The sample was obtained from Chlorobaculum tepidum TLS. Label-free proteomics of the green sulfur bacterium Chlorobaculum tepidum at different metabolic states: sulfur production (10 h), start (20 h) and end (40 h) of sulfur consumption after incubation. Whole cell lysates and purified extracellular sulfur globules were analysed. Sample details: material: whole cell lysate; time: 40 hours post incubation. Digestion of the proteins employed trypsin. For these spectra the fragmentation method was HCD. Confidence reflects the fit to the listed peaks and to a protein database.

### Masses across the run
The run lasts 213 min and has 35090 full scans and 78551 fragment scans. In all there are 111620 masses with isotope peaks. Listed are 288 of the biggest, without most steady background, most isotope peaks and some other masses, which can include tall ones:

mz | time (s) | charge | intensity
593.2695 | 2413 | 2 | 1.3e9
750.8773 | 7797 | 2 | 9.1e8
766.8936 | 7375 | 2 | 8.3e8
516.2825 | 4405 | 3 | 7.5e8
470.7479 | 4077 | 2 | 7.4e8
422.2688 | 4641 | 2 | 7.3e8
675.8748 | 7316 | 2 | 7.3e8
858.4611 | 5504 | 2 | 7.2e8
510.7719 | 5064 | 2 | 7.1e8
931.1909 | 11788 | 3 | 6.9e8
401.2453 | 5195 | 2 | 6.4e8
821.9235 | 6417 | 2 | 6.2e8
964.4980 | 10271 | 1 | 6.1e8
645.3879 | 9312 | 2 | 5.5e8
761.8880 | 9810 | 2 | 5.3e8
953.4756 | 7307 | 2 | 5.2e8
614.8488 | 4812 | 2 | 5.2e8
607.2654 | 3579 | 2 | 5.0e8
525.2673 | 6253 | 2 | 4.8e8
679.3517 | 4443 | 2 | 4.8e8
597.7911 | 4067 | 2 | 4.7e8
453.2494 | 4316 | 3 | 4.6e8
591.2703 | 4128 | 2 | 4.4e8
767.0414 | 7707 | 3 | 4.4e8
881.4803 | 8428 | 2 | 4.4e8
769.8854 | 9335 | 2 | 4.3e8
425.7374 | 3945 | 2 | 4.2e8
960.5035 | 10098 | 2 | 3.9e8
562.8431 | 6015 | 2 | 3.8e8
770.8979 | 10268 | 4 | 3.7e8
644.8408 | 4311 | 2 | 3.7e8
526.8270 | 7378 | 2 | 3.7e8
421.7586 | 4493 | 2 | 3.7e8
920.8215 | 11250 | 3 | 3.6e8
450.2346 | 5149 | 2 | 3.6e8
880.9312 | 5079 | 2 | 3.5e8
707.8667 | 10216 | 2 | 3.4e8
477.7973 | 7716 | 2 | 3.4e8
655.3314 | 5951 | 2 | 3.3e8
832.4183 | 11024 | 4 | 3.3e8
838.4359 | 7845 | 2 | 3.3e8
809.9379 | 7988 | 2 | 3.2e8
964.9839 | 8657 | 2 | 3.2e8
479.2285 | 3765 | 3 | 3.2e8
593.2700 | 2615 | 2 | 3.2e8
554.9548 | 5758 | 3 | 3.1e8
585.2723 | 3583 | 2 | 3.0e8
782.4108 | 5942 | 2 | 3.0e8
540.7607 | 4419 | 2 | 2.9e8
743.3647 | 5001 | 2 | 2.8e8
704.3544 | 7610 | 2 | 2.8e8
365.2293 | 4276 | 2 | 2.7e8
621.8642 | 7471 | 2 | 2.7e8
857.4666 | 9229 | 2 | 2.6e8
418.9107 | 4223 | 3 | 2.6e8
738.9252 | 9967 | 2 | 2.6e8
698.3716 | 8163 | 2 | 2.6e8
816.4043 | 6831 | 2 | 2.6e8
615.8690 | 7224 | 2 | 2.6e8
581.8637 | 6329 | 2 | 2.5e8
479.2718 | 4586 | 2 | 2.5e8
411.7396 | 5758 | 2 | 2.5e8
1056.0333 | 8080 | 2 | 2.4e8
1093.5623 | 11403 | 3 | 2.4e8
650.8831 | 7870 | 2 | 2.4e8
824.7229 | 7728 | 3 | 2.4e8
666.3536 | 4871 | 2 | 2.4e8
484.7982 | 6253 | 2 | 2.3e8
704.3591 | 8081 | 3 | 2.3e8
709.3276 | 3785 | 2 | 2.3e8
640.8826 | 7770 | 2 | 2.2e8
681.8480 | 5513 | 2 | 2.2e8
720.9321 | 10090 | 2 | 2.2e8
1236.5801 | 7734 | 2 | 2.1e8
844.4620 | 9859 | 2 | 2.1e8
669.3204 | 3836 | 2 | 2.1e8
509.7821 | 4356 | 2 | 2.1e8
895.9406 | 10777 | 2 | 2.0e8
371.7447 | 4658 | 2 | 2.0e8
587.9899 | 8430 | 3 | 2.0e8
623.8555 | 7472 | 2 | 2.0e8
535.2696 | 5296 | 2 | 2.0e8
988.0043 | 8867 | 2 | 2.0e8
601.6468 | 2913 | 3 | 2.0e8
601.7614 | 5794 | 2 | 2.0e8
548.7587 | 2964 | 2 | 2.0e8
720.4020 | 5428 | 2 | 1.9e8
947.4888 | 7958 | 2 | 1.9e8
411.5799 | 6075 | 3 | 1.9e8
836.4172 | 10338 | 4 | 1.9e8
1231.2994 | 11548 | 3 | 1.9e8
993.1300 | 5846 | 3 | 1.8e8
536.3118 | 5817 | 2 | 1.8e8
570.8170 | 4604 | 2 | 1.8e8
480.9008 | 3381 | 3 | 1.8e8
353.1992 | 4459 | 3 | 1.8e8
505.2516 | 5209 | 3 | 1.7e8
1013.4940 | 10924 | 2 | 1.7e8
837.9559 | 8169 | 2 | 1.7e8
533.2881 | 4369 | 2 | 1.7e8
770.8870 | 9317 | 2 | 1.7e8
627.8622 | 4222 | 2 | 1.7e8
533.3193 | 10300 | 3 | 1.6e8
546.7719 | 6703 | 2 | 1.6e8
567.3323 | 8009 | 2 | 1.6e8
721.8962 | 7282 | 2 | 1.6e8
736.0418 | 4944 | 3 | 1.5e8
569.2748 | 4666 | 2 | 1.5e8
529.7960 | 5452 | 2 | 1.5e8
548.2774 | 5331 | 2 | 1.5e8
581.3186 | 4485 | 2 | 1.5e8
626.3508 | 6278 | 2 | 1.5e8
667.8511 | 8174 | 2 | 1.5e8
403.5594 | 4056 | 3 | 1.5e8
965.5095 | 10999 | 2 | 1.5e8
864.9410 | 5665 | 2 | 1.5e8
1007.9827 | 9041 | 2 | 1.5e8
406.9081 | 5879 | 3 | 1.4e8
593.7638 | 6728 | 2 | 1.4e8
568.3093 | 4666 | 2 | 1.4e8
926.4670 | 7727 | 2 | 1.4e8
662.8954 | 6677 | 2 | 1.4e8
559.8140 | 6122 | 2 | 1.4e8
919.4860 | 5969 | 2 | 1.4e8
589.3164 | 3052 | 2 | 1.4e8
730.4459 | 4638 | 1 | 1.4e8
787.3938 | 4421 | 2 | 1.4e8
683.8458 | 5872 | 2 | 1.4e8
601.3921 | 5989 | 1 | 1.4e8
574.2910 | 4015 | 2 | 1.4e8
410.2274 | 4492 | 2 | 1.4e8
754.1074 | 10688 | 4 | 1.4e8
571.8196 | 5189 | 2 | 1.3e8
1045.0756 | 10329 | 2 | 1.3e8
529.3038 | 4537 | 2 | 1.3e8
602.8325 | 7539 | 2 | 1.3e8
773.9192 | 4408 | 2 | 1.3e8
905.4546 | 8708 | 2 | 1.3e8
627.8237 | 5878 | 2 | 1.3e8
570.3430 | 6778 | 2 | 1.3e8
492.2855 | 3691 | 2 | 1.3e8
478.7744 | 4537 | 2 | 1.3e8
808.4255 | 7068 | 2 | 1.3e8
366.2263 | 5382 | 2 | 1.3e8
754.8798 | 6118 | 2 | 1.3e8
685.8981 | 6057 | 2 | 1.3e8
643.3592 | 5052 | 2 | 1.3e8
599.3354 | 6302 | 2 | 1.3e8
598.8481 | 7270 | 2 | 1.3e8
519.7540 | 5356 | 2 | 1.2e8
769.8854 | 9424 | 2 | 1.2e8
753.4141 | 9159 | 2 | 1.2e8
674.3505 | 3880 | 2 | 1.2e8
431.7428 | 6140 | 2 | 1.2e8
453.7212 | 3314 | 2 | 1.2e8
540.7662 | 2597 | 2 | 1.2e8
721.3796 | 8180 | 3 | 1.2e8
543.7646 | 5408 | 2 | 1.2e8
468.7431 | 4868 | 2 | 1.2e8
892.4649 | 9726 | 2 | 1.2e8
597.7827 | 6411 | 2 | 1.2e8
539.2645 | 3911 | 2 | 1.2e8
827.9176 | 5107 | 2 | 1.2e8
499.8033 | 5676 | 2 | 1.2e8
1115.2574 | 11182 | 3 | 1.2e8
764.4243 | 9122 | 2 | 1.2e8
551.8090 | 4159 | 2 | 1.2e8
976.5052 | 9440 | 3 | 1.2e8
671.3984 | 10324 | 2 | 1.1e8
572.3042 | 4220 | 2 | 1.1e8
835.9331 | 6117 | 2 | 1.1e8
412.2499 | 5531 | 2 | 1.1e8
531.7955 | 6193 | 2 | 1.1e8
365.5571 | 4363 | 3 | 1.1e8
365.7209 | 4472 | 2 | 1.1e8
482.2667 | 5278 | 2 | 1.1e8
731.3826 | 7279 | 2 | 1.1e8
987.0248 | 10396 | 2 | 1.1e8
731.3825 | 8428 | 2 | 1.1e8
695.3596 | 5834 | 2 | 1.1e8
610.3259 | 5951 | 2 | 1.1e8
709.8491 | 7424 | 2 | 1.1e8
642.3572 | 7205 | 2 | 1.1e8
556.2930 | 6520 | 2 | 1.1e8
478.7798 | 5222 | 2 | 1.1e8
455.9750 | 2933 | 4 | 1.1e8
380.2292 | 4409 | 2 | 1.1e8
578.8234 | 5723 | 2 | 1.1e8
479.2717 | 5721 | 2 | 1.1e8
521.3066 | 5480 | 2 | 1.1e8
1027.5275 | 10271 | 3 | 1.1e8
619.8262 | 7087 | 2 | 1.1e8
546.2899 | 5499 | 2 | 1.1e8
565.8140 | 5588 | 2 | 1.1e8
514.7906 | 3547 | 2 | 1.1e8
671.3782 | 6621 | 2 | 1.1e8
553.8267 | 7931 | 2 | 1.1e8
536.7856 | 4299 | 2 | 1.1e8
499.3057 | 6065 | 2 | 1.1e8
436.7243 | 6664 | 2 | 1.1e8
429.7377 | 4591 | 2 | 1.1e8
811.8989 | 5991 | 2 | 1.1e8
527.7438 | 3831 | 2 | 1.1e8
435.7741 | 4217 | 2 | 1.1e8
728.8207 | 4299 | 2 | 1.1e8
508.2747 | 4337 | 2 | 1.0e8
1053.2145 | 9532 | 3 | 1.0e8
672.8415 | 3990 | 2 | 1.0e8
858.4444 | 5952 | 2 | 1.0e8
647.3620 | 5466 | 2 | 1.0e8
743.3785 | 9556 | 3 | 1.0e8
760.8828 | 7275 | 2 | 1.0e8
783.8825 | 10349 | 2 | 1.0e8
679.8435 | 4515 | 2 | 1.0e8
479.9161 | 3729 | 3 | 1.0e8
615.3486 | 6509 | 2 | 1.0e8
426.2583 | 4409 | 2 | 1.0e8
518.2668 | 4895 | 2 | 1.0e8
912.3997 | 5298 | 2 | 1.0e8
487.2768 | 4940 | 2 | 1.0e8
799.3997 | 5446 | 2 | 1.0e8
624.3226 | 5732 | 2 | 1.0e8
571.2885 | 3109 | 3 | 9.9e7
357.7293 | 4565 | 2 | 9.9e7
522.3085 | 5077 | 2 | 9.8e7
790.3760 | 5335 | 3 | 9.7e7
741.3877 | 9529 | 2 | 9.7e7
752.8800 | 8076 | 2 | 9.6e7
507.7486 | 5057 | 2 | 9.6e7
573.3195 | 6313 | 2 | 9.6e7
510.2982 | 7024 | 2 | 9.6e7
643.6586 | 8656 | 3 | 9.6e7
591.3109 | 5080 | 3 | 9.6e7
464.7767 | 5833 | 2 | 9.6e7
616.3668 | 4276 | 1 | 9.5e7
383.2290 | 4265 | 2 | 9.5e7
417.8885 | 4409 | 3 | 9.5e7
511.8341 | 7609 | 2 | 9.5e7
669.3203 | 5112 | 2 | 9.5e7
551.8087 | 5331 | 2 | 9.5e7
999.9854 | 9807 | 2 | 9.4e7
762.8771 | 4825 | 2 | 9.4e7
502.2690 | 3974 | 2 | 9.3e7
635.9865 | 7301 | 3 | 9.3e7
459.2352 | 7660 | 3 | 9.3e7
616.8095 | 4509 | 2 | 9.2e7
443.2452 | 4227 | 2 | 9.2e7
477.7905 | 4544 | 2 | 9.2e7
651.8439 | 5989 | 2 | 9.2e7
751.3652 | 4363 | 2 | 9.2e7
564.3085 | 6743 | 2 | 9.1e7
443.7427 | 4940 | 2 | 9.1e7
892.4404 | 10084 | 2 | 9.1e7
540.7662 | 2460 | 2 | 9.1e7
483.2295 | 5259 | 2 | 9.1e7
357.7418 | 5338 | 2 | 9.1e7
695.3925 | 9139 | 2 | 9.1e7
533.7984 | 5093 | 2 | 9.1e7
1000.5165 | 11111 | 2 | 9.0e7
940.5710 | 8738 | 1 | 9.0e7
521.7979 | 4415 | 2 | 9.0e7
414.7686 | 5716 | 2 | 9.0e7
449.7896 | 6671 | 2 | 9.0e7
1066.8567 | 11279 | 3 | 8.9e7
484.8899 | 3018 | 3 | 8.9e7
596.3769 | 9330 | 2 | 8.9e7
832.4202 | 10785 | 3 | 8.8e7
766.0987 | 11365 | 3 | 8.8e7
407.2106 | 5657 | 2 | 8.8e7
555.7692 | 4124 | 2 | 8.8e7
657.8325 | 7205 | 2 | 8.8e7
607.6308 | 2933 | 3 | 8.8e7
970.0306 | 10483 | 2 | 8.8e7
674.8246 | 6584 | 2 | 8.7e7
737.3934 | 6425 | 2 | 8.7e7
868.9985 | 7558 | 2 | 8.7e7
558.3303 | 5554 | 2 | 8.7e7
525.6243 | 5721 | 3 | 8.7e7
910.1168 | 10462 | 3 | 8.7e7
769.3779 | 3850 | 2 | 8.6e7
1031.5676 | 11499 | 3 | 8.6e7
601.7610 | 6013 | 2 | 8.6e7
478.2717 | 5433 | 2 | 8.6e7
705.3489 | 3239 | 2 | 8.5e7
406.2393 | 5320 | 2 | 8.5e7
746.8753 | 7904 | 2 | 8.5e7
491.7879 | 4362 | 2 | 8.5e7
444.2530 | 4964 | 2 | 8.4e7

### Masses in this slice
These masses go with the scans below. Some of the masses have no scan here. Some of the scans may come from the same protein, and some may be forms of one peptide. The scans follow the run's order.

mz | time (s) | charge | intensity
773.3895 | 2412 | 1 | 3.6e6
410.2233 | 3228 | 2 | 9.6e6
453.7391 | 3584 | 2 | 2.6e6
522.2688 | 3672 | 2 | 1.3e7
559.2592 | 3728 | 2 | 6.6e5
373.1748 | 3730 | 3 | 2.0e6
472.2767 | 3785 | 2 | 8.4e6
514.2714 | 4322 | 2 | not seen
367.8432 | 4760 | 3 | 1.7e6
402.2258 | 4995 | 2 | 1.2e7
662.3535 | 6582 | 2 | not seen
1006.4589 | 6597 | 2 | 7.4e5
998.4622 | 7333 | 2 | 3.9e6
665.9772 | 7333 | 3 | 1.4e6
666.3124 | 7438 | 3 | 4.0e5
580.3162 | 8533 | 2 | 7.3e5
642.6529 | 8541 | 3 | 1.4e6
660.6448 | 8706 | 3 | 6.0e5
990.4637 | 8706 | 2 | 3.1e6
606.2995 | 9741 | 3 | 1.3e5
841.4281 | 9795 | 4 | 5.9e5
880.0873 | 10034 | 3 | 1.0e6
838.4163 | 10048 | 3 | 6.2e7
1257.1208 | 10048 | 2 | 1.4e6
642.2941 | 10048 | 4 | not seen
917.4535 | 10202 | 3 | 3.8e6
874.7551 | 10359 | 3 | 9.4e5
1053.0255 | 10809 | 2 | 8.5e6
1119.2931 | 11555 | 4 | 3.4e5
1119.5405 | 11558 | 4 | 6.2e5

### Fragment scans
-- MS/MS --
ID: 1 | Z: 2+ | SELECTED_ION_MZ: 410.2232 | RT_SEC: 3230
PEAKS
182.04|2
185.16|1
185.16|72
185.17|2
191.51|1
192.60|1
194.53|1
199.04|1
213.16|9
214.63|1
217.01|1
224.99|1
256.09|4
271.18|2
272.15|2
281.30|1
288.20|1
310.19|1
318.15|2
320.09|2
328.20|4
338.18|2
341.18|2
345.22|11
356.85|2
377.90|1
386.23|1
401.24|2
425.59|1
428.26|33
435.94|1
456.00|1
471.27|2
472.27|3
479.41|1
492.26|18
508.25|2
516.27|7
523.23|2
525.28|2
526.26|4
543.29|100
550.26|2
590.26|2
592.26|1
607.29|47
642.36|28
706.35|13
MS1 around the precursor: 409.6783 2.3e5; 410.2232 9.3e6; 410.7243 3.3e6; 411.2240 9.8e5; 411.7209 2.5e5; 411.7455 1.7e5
Matched peaks:
a2: 185.16
b2: 213.16
y2-NH3: 271.18
y2: 288.20
int(M(+15.99)GL): 318.15
int(DM(+15.99)G): 320.09
y3-NH3: 328.20
y3: 345.22
y4-CH4SO: 428.26
y4: 492.26
y5-CH4SO: 543.29
y5-NH3: 590.26
y5: 607.29
y6-CH4SO: 642.36
y6: 706.35
First choice: LVDM(+15.99)GLR (firm)
From: Uncharacterized protein (CT1773, Q8KBL3)

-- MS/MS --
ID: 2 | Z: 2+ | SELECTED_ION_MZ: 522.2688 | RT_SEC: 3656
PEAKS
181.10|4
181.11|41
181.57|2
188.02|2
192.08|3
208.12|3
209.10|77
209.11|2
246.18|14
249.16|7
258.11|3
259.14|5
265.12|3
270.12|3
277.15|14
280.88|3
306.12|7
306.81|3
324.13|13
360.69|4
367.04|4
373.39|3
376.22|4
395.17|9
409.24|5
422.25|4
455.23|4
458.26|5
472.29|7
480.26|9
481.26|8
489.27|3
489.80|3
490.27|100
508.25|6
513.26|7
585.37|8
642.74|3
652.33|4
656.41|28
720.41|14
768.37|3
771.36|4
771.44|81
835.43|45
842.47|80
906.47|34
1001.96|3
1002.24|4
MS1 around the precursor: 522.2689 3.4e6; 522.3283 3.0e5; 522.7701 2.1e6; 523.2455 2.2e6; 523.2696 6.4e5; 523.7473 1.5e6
Matched peaks:
a2: 181.11
b2: 209.10
int(ADA): 258.11
y2-NH3: 259.14
b3-H2O: 306.12
b3: 324.13
b4: 395.17
y4-CH4SO: 472.29
a5: 480.26
precursor-CH4SO^2+: 490.27
b5: 508.25
precursor-H2O^2+: 513.26
y5-CH4SO: 585.37
y6-CH4SO: 656.41
y6: 720.41
b7: 768.37
y7-CH4SO: 771.44
y7: 835.43
y8-CH4SO: 842.47
y8: 906.47
First choice: HADAIM(+15.99)LTR (firm)
From: Uncharacterized protein (CT1773, Q8KBL3)

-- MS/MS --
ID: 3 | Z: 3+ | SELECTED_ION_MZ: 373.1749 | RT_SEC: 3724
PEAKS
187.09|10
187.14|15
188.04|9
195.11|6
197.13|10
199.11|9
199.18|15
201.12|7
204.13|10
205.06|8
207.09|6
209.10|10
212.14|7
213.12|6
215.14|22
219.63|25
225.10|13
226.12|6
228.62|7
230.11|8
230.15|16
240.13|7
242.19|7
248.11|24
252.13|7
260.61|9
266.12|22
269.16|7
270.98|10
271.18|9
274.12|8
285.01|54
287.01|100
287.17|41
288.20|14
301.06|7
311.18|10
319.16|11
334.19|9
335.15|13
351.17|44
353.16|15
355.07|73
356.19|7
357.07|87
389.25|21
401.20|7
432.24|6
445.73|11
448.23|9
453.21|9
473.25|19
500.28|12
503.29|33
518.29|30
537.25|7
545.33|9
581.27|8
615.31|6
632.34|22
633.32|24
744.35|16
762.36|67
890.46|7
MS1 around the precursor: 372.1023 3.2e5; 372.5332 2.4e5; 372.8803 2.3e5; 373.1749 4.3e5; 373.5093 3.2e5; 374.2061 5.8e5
Matched peaks:
y2-CH4SO: 230.15
b3-H2O: 248.11
y4-NH3^2+: 260.61
b3: 266.12
y3-CH4SO: 287.17
b4-H2O: 335.15
y3: 351.17
b4: 353.16
b5-H2O: 448.23
y4-CH4SO: 473.25
y4: 537.25
b6: 581.27
First choice: GAHSLDWGM(+15.99)K (good)
From: Uncharacterized protein (CT1773, Q8KBL3)
Another precursor seems to contribute: LLKEDETLR (3+), giving y2 288.20, y3 389.25, y4 518.29, y5 633.32, y6 762.36, y7 890.46

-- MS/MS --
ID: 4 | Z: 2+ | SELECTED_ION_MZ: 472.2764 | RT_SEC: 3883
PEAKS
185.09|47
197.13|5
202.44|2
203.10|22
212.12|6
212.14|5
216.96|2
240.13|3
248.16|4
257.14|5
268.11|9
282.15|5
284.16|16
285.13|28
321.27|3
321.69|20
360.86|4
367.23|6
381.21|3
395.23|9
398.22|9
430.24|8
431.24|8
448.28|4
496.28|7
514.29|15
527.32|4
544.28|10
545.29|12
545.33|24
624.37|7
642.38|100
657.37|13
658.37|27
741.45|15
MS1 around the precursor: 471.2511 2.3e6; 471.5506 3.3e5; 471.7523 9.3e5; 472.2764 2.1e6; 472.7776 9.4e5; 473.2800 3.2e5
Matched peaks:
b2-H2O: 185.09
int(VP): 197.13
b2: 203.10
y2: 248.16
int(PPS): 282.15
b3-H2O: 284.16
y6^2+: 321.69
b4-H2O: 381.21
int(TVPP): 395.23
y4: 448.28
b5: 496.28
y5-H2O: 527.32
y5: 545.33
y6-H2O: 624.37
y6: 642.38
y7: 741.45
First choice: TTVPPSLTK (firm)
From: Uncharacterized protein (CT1773, Q8KBL3)
Another precursor seems to contribute: FHINPTGR (2+), giving b2 285.13, b3 398.22, y4 430.24, y5 544.28, y6 657.37

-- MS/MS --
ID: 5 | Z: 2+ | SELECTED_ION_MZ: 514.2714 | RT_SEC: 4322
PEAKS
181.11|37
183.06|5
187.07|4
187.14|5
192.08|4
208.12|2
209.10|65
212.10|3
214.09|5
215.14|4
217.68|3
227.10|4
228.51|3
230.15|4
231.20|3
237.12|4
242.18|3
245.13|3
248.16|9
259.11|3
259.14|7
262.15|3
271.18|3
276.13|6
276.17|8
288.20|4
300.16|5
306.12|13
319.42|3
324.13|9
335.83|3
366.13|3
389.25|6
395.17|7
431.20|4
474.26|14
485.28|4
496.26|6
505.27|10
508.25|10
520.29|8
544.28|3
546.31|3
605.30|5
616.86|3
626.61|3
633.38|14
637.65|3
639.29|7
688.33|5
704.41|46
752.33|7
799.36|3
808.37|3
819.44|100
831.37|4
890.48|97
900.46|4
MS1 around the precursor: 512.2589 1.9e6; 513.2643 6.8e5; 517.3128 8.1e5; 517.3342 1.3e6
Against scan 2, the neutral mass is about 15.99 Da lighter. Shared peaks include that scan's b2, b3, b4 and b5. Moved by the same mass: that scan's y6 to 704.41, y7 to 819.44, y8 to 890.48.
Matched peaks:
a2: 181.11
int(AD): 187.07
int(LT-CO): 187.14
b2: 209.10
int(LT): 215.14
int(IM): 245.13
y2-NH3: 259.14
y2: 276.17
int(DAI): 300.16
b3-H2O: 306.12
b3: 324.13
y3: 389.25
b4: 395.17
int(DAIM): 431.20
precursor-H2O^2+: 505.27
b5: 508.25
y4: 520.29
y5: 633.38
b6: 639.29
y6: 704.41
y7: 819.44
y8: 890.48
First choice: HADAIMLTR (firm)
From: Uncharacterized protein (CT1773, Q8KBL3)

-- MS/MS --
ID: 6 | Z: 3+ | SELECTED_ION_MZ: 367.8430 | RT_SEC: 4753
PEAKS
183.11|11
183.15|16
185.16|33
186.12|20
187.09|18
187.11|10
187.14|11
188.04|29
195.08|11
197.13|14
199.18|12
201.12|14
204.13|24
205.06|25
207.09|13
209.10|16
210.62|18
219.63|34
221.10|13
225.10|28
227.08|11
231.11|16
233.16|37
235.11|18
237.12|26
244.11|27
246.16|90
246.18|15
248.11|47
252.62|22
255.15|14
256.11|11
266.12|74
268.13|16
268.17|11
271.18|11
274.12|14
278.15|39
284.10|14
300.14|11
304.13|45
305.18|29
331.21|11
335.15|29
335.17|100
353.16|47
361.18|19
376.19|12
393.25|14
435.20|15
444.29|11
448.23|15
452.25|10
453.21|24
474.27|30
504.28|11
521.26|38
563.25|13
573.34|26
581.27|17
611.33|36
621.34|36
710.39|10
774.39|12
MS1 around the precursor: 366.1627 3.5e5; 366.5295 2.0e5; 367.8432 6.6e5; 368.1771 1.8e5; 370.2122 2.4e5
Against scan 3, the neutral mass is about 16.00 Da lighter. The peaks in common include scan 3's b3, b4 and b6. Moved by the same mass: that scan's y3 to 335.17, y4 to 521.26.
Matched peaks:
b3-H2O: 248.11
y4-NH3^2+: 252.62
b3: 266.12
y2: 278.15
b4-H2O: 335.15
y3: 335.17
b4: 353.16
b5-H2O: 448.23
int(HSLD): 453.21
y4: 521.26
b6-H2O: 563.25
b6: 581.27
First choice: GAHSLDWGMK (firm)
From: Uncharacterized protein (CT1773, Q8KBL3)

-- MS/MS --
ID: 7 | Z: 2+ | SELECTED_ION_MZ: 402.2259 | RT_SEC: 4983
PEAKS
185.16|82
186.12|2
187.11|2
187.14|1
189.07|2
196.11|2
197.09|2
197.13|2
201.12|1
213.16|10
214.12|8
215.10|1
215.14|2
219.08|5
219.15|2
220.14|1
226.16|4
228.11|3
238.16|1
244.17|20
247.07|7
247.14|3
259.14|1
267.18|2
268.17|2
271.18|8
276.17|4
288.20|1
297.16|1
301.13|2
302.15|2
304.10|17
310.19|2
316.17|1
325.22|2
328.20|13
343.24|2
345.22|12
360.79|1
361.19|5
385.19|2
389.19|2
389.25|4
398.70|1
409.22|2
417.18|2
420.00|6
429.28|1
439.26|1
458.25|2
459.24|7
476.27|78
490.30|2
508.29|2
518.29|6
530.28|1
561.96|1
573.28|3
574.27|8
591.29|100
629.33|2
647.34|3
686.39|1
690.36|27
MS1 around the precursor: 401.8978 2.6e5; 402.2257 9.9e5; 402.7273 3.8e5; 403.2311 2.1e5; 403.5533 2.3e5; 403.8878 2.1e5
Compared with scan 1, this peptide measures about 15.99 Da lighter. Recurring here: scan 1's b2, y2 and y3. Moved by the same mass: scan 1's y4 to 476.27, y5 to 591.29, y6 to 690.36.
Matched peaks:
a2: 185.16
int(VD-CO): 187.11
int(MG): 189.07
b2: 213.16
int(VD): 215.10
int(DM-CO): 219.08
int(DM): 247.07
y2-NH3: 271.18
y2: 288.20
int(MGL): 302.15
int(DMG): 304.10
y3-NH3: 328.20
y3: 345.22
int(DMGL): 417.18
y4-H2O: 458.25
y4-NH3: 459.24
y4: 476.27
y5-H2O: 573.28
y5-NH3: 574.27
y5: 591.29
y6: 690.36
First choice: LVDMGLR (firm)
From: Uncharacterized protein (CT1773, Q8KBL3)

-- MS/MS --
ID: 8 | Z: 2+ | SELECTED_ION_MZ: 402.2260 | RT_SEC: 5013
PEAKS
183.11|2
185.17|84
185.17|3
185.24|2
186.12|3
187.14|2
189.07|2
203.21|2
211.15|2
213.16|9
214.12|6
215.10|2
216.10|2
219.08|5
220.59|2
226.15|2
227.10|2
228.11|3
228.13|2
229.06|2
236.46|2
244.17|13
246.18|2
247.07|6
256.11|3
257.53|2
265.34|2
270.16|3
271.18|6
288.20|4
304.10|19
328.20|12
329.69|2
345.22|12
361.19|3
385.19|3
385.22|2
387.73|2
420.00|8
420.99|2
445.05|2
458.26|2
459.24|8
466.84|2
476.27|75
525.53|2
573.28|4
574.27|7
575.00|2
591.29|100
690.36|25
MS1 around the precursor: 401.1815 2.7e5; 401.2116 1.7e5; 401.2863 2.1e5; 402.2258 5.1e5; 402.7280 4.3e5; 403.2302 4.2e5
Same precursor as scan 7. The peaks in common include scan 7's b2, y2, y3, y4, y5 and y6.
Matched peaks:
a2: 185.17
int(MG): 189.07
b2: 213.16
int(VD): 215.10
int(DM-CO): 219.08
int(DM): 247.07
y2-NH3: 271.18
y2: 288.20
int(DMG): 304.10
y3-NH3: 328.20
y3: 345.22
y4-H2O: 458.26
y4-NH3: 459.24
y4: 476.27
y5-H2O: 573.28
y5-NH3: 574.27
y5: 591.29
y6: 690.36
First choice: LVDMGLR (firm)
From: Uncharacterized protein (CT1773, Q8KBL3)

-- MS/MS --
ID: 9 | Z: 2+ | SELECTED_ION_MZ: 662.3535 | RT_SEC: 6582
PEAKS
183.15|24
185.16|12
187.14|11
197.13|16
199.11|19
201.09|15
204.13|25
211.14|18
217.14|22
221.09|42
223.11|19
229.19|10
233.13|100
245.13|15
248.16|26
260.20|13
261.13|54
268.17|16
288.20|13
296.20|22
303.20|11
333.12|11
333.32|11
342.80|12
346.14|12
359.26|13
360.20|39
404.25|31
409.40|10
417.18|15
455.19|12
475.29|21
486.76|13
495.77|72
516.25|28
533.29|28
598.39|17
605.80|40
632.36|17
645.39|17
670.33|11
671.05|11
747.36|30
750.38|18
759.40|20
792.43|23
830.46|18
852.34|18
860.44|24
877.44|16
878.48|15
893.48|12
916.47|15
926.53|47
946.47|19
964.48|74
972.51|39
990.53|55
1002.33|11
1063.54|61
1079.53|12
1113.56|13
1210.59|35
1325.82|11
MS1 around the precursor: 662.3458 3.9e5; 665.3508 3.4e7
Matched peaks:
y2: 204.13
b2: 221.09
int(GIP): 268.17
y3: 303.20
int(PTM(+15.99)): 346.14
int(PTM(+15.99)A): 417.18
y5: 475.29
y10-H2O^2+: 486.76
y10^2+: 495.77
int(PTM(+15.99)AV): 516.25
y7: 645.39
y8: 792.43
y9: 893.48
y10-CH4SO: 926.53
y10-H2O: 972.51
y10: 990.53
First choice: YGIPTM(+15.99)AVTAVGK (firm)
From: Uncharacterized protein (CT1773, Q8KBL3)
Another precursor seems to contribute: M(+15.99)LVSNMVEGVTK (2+), giving y2 248.16, b2 261.13, b3 360.20, y4 404.25, y5 533.29, y6 632.36, y8 877.44, y9 964.48, y10 1063.54

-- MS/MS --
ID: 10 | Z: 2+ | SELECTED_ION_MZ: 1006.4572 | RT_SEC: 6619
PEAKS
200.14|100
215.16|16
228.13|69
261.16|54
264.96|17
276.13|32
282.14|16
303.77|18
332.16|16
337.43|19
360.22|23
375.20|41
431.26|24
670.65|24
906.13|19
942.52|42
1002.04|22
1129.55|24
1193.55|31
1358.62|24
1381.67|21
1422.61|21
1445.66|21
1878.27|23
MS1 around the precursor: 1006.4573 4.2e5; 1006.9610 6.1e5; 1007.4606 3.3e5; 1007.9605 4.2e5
Matched peaks:
a2: 200.14
b2: 228.13
y2: 261.16
int(FQ): 276.13
int(M(+15.99)LA): 332.16
y3: 360.22
b3: 375.20
y4: 431.26
y10-CH4SO: 1129.55
y10: 1193.55
y12-CH4SO: 1358.62
y12: 1422.61
y13-CH4SO: 1445.66
First choice: NIFQSDNPEEM(+15.99)M(+15.99)LAVNK (good)
From: Uncharacterized protein (CT1773, Q8KBL3)

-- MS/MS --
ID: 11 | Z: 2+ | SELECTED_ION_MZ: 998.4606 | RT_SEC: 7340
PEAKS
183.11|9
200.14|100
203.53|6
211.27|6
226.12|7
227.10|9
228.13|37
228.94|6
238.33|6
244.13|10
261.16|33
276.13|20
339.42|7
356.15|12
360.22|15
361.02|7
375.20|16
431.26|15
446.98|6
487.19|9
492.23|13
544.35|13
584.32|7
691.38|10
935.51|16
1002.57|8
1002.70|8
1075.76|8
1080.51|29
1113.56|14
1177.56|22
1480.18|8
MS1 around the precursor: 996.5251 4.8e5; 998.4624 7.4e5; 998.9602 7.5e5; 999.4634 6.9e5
Against scan 10, this peptide measures about 15.99 Da lighter. Shared peaks include that scan's b2, b3, y2, y3 and y4. Shifted by that mass: that scan's y10 to 1177.56.
Matched peaks:
a2: 200.14
int(PE): 227.10
b2: 228.13
y2-NH3: 244.13
y2: 261.16
int(FQ): 276.13
int(PEE): 356.15
y3: 360.22
b3: 375.20
y4: 431.26
int(PEEM): 487.19
y5: 544.35
y6: 691.38
y9: 1080.51
y10-CH4SO: 1113.56
y10: 1177.56
First choice: NIFQSDNPEEMM(+15.99)LAVNK (good); NIFQSDNPEEM(+15.99)MLAVNK (speculative)
The site of the modification is ambiguous.
From: Uncharacterized protein (CT1773, Q8KBL3)

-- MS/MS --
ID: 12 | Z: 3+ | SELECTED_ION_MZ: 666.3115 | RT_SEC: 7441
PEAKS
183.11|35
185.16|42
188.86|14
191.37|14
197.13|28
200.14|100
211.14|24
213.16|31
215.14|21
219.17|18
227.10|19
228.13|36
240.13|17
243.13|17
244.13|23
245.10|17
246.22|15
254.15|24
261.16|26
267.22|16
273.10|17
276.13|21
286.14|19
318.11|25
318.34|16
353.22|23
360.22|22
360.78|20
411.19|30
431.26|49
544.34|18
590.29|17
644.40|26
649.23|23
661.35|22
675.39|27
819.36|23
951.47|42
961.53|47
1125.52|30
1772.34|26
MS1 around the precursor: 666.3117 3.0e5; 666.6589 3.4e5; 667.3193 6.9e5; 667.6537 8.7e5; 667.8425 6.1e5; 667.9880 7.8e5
Matched peaks:
a2: 200.14
b2: 228.13
y2-NH3: 244.13
y2: 261.16
y3: 360.22
y4: 431.26
y5: 544.34
b5: 590.29
y6: 675.39
b7: 819.36
y8: 951.47
First choice: NIFQSDNPEEM(+15.99)MLAVNK via the M+1 peak (good)
From: Uncharacterized protein (CT1773, Q8KBL3)

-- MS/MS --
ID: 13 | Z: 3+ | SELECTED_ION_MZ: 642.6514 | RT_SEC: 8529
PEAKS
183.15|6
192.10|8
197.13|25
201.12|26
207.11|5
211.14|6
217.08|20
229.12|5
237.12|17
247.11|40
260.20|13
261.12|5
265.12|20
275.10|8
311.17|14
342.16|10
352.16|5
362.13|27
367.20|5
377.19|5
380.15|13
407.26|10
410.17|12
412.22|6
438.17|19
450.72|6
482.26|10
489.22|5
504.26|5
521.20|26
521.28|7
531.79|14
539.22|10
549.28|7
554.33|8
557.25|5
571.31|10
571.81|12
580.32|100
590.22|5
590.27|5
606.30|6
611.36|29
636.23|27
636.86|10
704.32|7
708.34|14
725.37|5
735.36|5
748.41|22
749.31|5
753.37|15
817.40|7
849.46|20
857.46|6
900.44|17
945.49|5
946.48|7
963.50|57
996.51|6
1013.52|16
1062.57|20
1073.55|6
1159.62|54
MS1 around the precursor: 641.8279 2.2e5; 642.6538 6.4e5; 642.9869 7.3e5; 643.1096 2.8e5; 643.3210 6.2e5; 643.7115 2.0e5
Matched peaks:
int(IP-CO): 183.15
int(PV): 197.13
int(DI-CO): 201.12
int(IP): 211.14
int(TD): 217.08
int(DI): 229.12
int(YT-CO): 237.12
a2: 247.11
y2: 260.20
int(YT): 265.12
b2: 275.10
int(PVN): 311.17
int(HGF): 342.16
int(GFF): 352.16
int(YTD-H2O): 362.13
int(YTD): 380.15
y3: 407.26
a3: 410.17
int(PVNT): 412.22
b3: 438.17
y8^2+: 482.26
int(HGFF): 489.22
b4-H2O: 521.20
y9^2+: 531.79
b4: 539.22
int(PVNTH): 549.28
y4: 554.33
y10-H2O^2+: 571.31
y10-NH3^2+: 571.81
y10^2+: 580.32
int(PVNTHG): 606.30
y5: 611.36
b5-H2O: 636.23
y11^2+: 636.86
y6: 748.41
b6-H2O: 749.31
y7: 849.46
y8-H2O: 945.49
y8-NH3: 946.48
y8: 963.50
y9: 1062.57
y10: 1159.62
First choice: (-18.01)-EYYTDIPVNTHGFFLK (fair)
From: Uncharacterized protein (CT1773, Q8KBL3), if the peptide is right

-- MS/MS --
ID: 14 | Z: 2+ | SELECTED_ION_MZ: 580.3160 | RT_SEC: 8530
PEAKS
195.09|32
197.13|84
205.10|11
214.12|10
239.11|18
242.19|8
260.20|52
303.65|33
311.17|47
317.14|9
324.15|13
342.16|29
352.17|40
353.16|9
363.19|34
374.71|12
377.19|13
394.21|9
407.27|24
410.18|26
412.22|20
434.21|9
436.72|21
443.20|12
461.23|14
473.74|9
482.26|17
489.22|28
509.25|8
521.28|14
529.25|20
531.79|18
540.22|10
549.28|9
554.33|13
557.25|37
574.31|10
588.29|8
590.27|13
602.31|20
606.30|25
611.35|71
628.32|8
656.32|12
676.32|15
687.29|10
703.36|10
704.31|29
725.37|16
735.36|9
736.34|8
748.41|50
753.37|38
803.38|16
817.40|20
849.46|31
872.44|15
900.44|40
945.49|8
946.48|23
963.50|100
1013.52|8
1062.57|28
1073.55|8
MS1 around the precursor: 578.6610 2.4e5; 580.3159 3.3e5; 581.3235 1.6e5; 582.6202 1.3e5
Matched peaks:
int(HG): 195.09
b2: 197.13
int(GF): 205.10
int(VN): 214.12
int(TH): 239.11
y2-H2O: 242.19
y2: 260.20
b6^2+: 303.65
b3: 311.17
int(HGF): 342.16
int(GFF): 352.17
int(NTH): 353.16
y6^2+: 374.71
b7^2+: 377.19
b4-H2O: 394.21
y3: 407.27
int(NTHG): 410.18
b4: 412.22
int(THGF): 443.20
y8-NH3^2+: 473.74
y8^2+: 482.26
int(HGFF): 489.22
a5: 521.28
y9^2+: 531.79
b5: 549.28
y4: 554.33
b6-H2O: 588.29
b6: 606.30
y5: 611.35
a7: 725.37
b7-H2O: 735.36
b7-NH3: 736.34
y6: 748.41
b7: 753.37
y7: 849.46
a8: 872.44
b8: 900.44
y8-H2O: 945.49
y8-NH3: 946.48
y8: 963.50
b9: 1013.52
y9: 1062.57
First choice: PVNTHGFFLK (firm)
From: Uncharacterized protein (CT1773, Q8KBL3)

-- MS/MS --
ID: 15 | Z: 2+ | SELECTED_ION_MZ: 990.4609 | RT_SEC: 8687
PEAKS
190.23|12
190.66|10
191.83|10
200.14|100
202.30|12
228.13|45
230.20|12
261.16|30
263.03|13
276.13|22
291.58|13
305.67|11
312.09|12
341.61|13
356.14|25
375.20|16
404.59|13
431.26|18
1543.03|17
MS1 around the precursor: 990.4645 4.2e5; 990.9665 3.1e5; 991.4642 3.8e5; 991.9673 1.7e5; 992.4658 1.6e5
Against scan 11, this peptide measures about 16.00 Da lighter. The peaks in common include scan 11's b2, b3, y2 and y4.
Matched peaks:
a2: 200.14
b2: 228.13
y2: 261.16
int(FQ): 276.13
int(PEE): 356.14
b3: 375.20
y4: 431.26
First choice: NIFQSDNPEEMMLAVNK (good)
From: Uncharacterized protein (CT1773, Q8KBL3)

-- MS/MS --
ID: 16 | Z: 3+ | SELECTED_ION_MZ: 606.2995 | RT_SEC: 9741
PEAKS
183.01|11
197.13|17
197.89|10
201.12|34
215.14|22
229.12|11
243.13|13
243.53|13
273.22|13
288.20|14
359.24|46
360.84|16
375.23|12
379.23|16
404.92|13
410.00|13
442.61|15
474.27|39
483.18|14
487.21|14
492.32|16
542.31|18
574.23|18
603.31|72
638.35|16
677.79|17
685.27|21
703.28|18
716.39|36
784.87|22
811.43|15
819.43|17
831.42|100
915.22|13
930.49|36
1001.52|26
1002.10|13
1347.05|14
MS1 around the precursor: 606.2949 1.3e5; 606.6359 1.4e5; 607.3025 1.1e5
Matched peaks:
int(LS): 201.12
a2: 215.14
int(DI): 229.12
b2: 243.13
y2: 288.20
y3: 359.24
y4: 474.27
int(DEEL): 487.21
b5: 574.23
y5: 603.31
b6-H2O: 685.27
b6: 703.28
y6: 716.39
y7: 831.42
y8: 930.49
y9: 1001.52
First choice: ELSDEELAVDIEDAIR (firm)
From: Uncharacterized protein (CT1773, Q8KBL3)

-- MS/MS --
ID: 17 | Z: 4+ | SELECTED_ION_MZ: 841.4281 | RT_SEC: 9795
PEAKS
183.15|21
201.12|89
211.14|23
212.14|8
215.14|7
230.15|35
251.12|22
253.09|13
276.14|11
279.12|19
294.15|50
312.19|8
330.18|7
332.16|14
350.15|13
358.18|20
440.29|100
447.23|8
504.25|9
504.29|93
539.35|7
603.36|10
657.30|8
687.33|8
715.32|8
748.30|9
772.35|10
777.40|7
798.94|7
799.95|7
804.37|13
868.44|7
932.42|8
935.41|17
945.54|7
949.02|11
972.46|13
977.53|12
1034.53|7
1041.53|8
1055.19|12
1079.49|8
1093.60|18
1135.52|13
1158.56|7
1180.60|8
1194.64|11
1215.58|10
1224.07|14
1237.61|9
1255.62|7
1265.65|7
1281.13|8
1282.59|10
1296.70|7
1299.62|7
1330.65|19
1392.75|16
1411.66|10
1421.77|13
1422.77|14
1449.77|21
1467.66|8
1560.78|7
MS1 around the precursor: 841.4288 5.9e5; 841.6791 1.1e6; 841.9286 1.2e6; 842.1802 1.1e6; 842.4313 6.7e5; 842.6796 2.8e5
Matched peaks:
b2: 201.12
y2-CH4SO: 230.15
y2-H2O: 276.14
y2: 294.15
b3: 332.16
int(MFA): 350.15
int(PLM(+15.99)): 358.18
y4-CH4SO: 440.29
int(FAID): 447.23
y4: 504.29
y5-CH4SO: 539.35
y5: 603.36
y14^2+: 798.94
b9: 972.46
b10: 1135.52
b11: 1282.59
b13: 1467.66
First choice: TVMFAIDHGYFQGPTTGLERPDVNIVPLM(+15.99)K (good)
From: Uncharacterized protein (CT1773, Q8KBL3)

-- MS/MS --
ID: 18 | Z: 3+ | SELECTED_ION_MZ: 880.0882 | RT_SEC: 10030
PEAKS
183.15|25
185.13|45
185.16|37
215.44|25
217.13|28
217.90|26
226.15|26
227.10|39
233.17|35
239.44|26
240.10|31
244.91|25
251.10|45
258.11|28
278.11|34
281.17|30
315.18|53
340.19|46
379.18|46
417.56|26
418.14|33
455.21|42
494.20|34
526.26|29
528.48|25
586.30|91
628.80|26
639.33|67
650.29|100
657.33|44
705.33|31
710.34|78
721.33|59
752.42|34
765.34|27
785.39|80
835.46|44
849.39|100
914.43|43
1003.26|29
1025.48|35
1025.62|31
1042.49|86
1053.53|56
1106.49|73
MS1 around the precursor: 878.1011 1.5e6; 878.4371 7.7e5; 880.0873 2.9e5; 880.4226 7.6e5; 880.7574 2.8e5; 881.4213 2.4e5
Matched peaks:
a2: 183.15
int(EGA-H2O): 240.10
int(EGA): 258.11
y3-CH4SO: 315.18
b3: 340.19
y3: 379.18
int(PELD): 455.21
y4: 494.20
y6-CH4SO: 586.30
b6: 639.33
y6: 650.29
y7-CH4SO: 657.33
y7: 721.33
b7: 752.42
y9-CH4SO: 785.39
b8-H2O: 835.46
y9: 849.39
y10-CH4SO: 914.43
y11-CH4SO: 1042.49
b10-H2O: 1053.53
y11: 1106.49
First choice: IPELDALTMSYNAIQEGAAGVDM(+15.99)GR (good)
From: Uncharacterized protein (CT1773, Q8KBL3)

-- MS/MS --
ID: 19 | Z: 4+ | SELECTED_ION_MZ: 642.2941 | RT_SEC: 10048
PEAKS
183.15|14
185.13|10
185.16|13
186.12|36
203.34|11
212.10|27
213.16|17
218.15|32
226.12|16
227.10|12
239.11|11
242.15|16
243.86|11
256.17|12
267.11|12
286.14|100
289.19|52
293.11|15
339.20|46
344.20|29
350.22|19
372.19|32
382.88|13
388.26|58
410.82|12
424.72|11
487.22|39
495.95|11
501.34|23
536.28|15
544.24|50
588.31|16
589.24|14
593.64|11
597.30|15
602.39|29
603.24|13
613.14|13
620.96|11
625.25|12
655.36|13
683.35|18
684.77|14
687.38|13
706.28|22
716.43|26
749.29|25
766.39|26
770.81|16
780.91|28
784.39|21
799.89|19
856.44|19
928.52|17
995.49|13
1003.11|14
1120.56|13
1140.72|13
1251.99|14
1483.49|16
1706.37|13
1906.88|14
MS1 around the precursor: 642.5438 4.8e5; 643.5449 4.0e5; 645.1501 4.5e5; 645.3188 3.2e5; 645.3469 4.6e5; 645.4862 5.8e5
Matched peaks:
a2: 185.16
b2: 213.16
y2: 218.15
int(VAA): 242.15
y3: 289.19
b3: 350.22
y4: 388.26
y5: 501.34
b5: 536.28
b10^2+: 589.24
y6: 602.39
a6: 655.36
b6: 683.35
b12^2+: 706.28
y7: 716.43
b7-H2O: 766.39
b7: 784.39
b9: 995.49
First choice: IVHEGFTPNEAYEYFNTLVAAK with an iron(III) ion in place of three protons (+52.911 Da); the site is not settled (good)
From: Uncharacterized protein (CT1773, Q8KBL3)

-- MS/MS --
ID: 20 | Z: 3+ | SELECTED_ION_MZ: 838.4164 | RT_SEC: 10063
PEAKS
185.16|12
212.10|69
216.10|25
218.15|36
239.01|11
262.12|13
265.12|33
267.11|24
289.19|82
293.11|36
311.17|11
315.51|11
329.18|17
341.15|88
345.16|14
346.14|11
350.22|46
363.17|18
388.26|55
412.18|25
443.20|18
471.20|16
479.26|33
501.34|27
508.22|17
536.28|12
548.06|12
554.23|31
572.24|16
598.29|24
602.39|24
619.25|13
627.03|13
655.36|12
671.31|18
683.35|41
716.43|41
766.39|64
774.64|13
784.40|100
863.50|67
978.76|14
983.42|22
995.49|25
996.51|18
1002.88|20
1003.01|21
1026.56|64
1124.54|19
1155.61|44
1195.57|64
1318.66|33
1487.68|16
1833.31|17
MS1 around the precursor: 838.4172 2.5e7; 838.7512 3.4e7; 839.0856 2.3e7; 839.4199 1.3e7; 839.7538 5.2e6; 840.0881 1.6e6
Against scan 19, the neutral mass is about 52.92 Da lighter. Recurring here: that scan's b7, b9, y2, y3, y4, y5, y6 and y7.
Matched peaks:
a2: 185.16
int(PN): 212.10
int(NT): 216.10
y2: 218.15
int(FN): 262.12
int(YE-CO): 265.12
int(HE): 267.11
y3: 289.19
int(YE): 293.11
int(NTL-H2O): 311.17
int(NTL): 329.18
int(PNE): 341.15
int(FNT-H2O): 345.16
b3: 350.22
int(FNT): 363.17
y4: 388.26
int(PNEA): 412.18
int(HEGF): 471.20
b4: 479.26
y5: 501.34
b5: 536.28
b11^2+: 598.29
y6: 602.39
a6: 655.36
b12-NH3^2+: 671.31
b6: 683.35
y7: 716.43
b7-H2O: 766.39
b7: 784.40
y8: 863.50
b9: 995.49
y9: 1026.56
b10: 1124.54
y10: 1155.61
b11: 1195.57
y11: 1318.66
b13: 1487.68
First choice: IVHEGFTPNEAYEYFNTLVAAK (firm)
From: Uncharacterized protein (CT1773, Q8KBL3)

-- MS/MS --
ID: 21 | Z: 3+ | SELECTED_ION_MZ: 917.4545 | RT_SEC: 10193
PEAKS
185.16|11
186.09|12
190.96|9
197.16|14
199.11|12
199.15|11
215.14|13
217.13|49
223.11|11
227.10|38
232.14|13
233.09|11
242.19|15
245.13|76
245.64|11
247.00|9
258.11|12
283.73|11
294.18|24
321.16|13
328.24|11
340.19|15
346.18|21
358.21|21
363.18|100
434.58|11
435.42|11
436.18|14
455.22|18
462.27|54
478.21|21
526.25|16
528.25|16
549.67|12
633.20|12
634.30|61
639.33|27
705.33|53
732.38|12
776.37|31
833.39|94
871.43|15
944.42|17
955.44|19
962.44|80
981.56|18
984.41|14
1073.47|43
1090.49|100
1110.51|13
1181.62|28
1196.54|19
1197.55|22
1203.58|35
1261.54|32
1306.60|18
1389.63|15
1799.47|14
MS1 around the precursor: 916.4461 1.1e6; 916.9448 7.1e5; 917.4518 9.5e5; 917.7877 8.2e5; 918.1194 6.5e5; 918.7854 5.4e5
Matched peaks:
int(NA): 186.09
int(PE-CO): 199.11
int(LT): 215.14
int(PE): 227.10
y2: 232.14
b2: 242.19
int(QE): 258.11
b6-NH3^2+: 340.19
int(LTM): 346.18
y3: 363.18
int(SYNA): 436.18
int(PELD): 455.22
y4: 478.21
int(PELDA): 526.25
y6: 634.30
int(PELDAL): 639.33
y7: 705.33
y8: 776.37
y9: 833.39
y10-H2O: 944.42
y10: 962.44
b9: 981.56
y11-NH3: 1073.47
y11: 1090.49
b11-H2O: 1181.62
y23-H2O^2+: 1197.55
y12: 1203.58
First choice: KIPELDALTMSYNAIQEGAAGVDMGR (good)
From: Uncharacterized protein (CT1773, Q8KBL3)

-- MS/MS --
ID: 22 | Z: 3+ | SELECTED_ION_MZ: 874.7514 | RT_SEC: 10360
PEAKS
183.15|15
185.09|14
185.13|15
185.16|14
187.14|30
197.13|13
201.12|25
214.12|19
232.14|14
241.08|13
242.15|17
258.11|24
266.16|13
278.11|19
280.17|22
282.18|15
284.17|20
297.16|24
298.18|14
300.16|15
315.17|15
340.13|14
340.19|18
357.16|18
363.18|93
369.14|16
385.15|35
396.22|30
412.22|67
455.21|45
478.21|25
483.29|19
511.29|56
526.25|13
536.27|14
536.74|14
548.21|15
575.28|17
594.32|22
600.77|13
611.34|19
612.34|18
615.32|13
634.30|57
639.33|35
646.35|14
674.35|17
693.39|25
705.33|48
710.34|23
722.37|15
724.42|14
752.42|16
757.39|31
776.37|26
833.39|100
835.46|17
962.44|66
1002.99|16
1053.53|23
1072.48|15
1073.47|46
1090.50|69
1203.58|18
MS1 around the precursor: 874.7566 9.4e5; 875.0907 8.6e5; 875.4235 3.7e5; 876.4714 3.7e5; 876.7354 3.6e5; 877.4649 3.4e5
Relative to scan 18, the neutral mass is about 16.01 Da lighter. The peaks in common include that scan's b3, b6 and b7. Shifted by that mass: scan 18's y6 to 634.30, y9 to 833.39, y11 to 1090.50.
Matched peaks:
a2: 183.15
int(AL): 185.13
y2: 232.14
int(IQ): 242.15
int(QE): 258.11
int(YN): 278.11
int(LDA): 300.16
b3: 340.19
y3: 363.18
int(PELD): 455.21
y4: 478.21
int(PELDA): 526.25
y11-H2O^2+: 536.74
a6: 611.34
y6: 634.30
b6: 639.33
y7: 705.33
a7: 724.42
b7: 752.42
y8: 776.37
y9: 833.39
b8-H2O: 835.46
y10: 962.44
b10-H2O: 1053.53
y11-H2O: 1072.48
y11-NH3: 1073.47
y11: 1090.50
y12: 1203.58
First choice: IPELDALTMSYNAIQEGAAGVDMGR (good)
From: Uncharacterized protein (CT1773, Q8KBL3)

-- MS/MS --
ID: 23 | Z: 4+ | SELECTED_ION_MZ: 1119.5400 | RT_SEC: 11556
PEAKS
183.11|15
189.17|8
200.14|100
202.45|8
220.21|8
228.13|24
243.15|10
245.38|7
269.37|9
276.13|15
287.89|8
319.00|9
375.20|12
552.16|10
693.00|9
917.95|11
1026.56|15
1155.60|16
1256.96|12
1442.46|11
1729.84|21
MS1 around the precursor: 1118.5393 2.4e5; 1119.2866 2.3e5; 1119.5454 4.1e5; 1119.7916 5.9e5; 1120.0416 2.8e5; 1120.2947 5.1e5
Matched peaks:
a2: 200.14
b2: 228.13
int(NK): 243.15
int(FQ): 276.13
b3: 375.20
y9: 1026.56
y10: 1155.60
y15: 1729.84
First choice: NIFQSDNPEEMMLAVNKIVHEGFTPNEAYEYFNTLVAAK via the M+1 peak (tentative)
From: Uncharacterized protein (CT1773, Q8KBL3), if the peptide is right

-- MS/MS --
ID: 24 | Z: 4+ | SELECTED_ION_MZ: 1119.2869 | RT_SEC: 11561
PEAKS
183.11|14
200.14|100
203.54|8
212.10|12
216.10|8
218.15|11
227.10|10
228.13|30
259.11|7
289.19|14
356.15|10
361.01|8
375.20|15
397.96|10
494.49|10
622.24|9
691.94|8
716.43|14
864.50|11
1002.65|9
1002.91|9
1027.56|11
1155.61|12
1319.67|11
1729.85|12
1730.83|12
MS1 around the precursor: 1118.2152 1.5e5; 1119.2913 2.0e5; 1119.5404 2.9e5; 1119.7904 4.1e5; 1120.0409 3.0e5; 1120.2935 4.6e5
Against scan 20, this peptide measures about 1960.89 Da heavier. Shared peaks include that scan's y2, y3, y7 and y10.
Matched peaks:
a2: 200.14
int(NP): 212.10
int(QS): 216.10
y2: 218.15
int(PE): 227.10
b2: 228.13
y3: 289.19
int(PEE): 356.15
b3: 375.20
y7: 716.43
y10: 1155.61
y15: 1729.85
First choice: NIFQSDNPEEMMLAVNKIVHEGFTPNEAYEYFNTLVAAK (tentative)
From: Uncharacterized protein (CT1773, Q8KBL3), if the peptide is right

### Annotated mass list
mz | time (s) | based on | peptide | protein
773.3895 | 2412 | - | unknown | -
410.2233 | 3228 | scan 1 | LVDM(+15.99)GLR | Uncharacterized protein (Q8KBL3)
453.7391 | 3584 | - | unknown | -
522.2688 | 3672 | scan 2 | HADAIM(+15.99)LTR | Uncharacterized protein (Q8KBL3)
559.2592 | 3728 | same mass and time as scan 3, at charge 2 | GAHSLDWGM(+15.99)K | Uncharacterized protein (Q8KBL3)
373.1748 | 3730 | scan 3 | GAHSLDWGM(+15.99)K | Uncharacterized protein (Q8KBL3)
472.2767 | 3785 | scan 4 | TTVPPSLTK | Uncharacterized protein (Q8KBL3)
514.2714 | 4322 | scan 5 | HADAIMLTR | Uncharacterized protein (Q8KBL3)
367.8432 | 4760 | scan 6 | GAHSLDWGMK | Uncharacterized protein (Q8KBL3)
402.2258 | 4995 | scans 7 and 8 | LVDMGLR | Uncharacterized protein (Q8KBL3)
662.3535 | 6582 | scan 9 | YGIPTM(+15.99)AVTAVGK | Uncharacterized protein (Q8KBL3)
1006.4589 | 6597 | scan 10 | NIFQSDNPEEM(+15.99)M(+15.99)LAVNK | Uncharacterized protein (Q8KBL3)
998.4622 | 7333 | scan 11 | NIFQSDNPEEMM(+15.99)LAVNK (site uncertain) | Uncharacterized protein (Q8KBL3)
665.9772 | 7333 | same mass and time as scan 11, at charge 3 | NIFQSDNPEEMM(+15.99)LAVNK (site uncertain) | Uncharacterized protein (Q8KBL3)
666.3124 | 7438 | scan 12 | NIFQSDNPEEM(+15.99)MLAVNK via the M+1 peak | Uncharacterized protein (Q8KBL3)
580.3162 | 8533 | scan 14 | PVNTHGFFLK | Uncharacterized protein (Q8KBL3)
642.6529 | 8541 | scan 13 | (-18.01)-EYYTDIPVNTHGFFLK (uncertain) | Uncharacterized protein (Q8KBL3), if the peptide is right
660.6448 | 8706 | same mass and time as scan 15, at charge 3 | NIFQSDNPEEMMLAVNK | Uncharacterized protein (Q8KBL3)
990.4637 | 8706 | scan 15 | NIFQSDNPEEMMLAVNK | Uncharacterized protein (Q8KBL3)
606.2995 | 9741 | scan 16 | ELSDEELAVDIEDAIR | Uncharacterized protein (Q8KBL3)
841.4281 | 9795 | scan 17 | TVMFAIDHGYFQGPTTGLERPDVNIVPLM(+15.99)K | Uncharacterized protein (Q8KBL3)
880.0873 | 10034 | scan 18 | IPELDALTMSYNAIQEGAAGVDM(+15.99)GR | Uncharacterized protein (Q8KBL3)
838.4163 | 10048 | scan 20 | IVHEGFTPNEAYEYFNTLVAAK | Uncharacterized protein (Q8KBL3)
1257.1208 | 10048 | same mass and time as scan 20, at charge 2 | IVHEGFTPNEAYEYFNTLVAAK | Uncharacterized protein (Q8KBL3)
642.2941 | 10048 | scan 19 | IVHEGFTPNEAYEYFNTLVAAK and an iron(III) ion in place of three protons (+52.911 Da), position not fixed by the fragments | Uncharacterized protein (Q8KBL3)
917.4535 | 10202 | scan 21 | KIPELDALTMSYNAIQEGAAGVDMGR | Uncharacterized protein (Q8KBL3)
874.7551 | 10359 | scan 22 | IPELDALTMSYNAIQEGAAGVDMGR | Uncharacterized protein (Q8KBL3)
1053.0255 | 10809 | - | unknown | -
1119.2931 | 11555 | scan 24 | NIFQSDNPEEMMLAVNKIVHEGFTPNEAYEYFNTLVAAK (uncertain) | Uncharacterized protein (Q8KBL3), if the peptide is right
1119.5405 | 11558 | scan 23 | NIFQSDNPEEMMLAVNKIVHEGFTPNEAYEYFNTLVAAK via the M+1 peak (uncertain) | Uncharacterized protein (Q8KBL3), if the peptide is right

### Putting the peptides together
- Scans 1, 2, 3, 4, 5, 6, 7, 8, 9, 10, 11, 12, 14, 15, 16, 17, 18, 19, 20, 21 and 22: 12 peptides of Uncharacterized protein (CT1773, Q8KBL3). These scans cover residues 18-37, 51-89, 94-102, 117-132, 159-178 and 229-293 of its 293 residues. Scans 13, 23 and 24 may belong here too.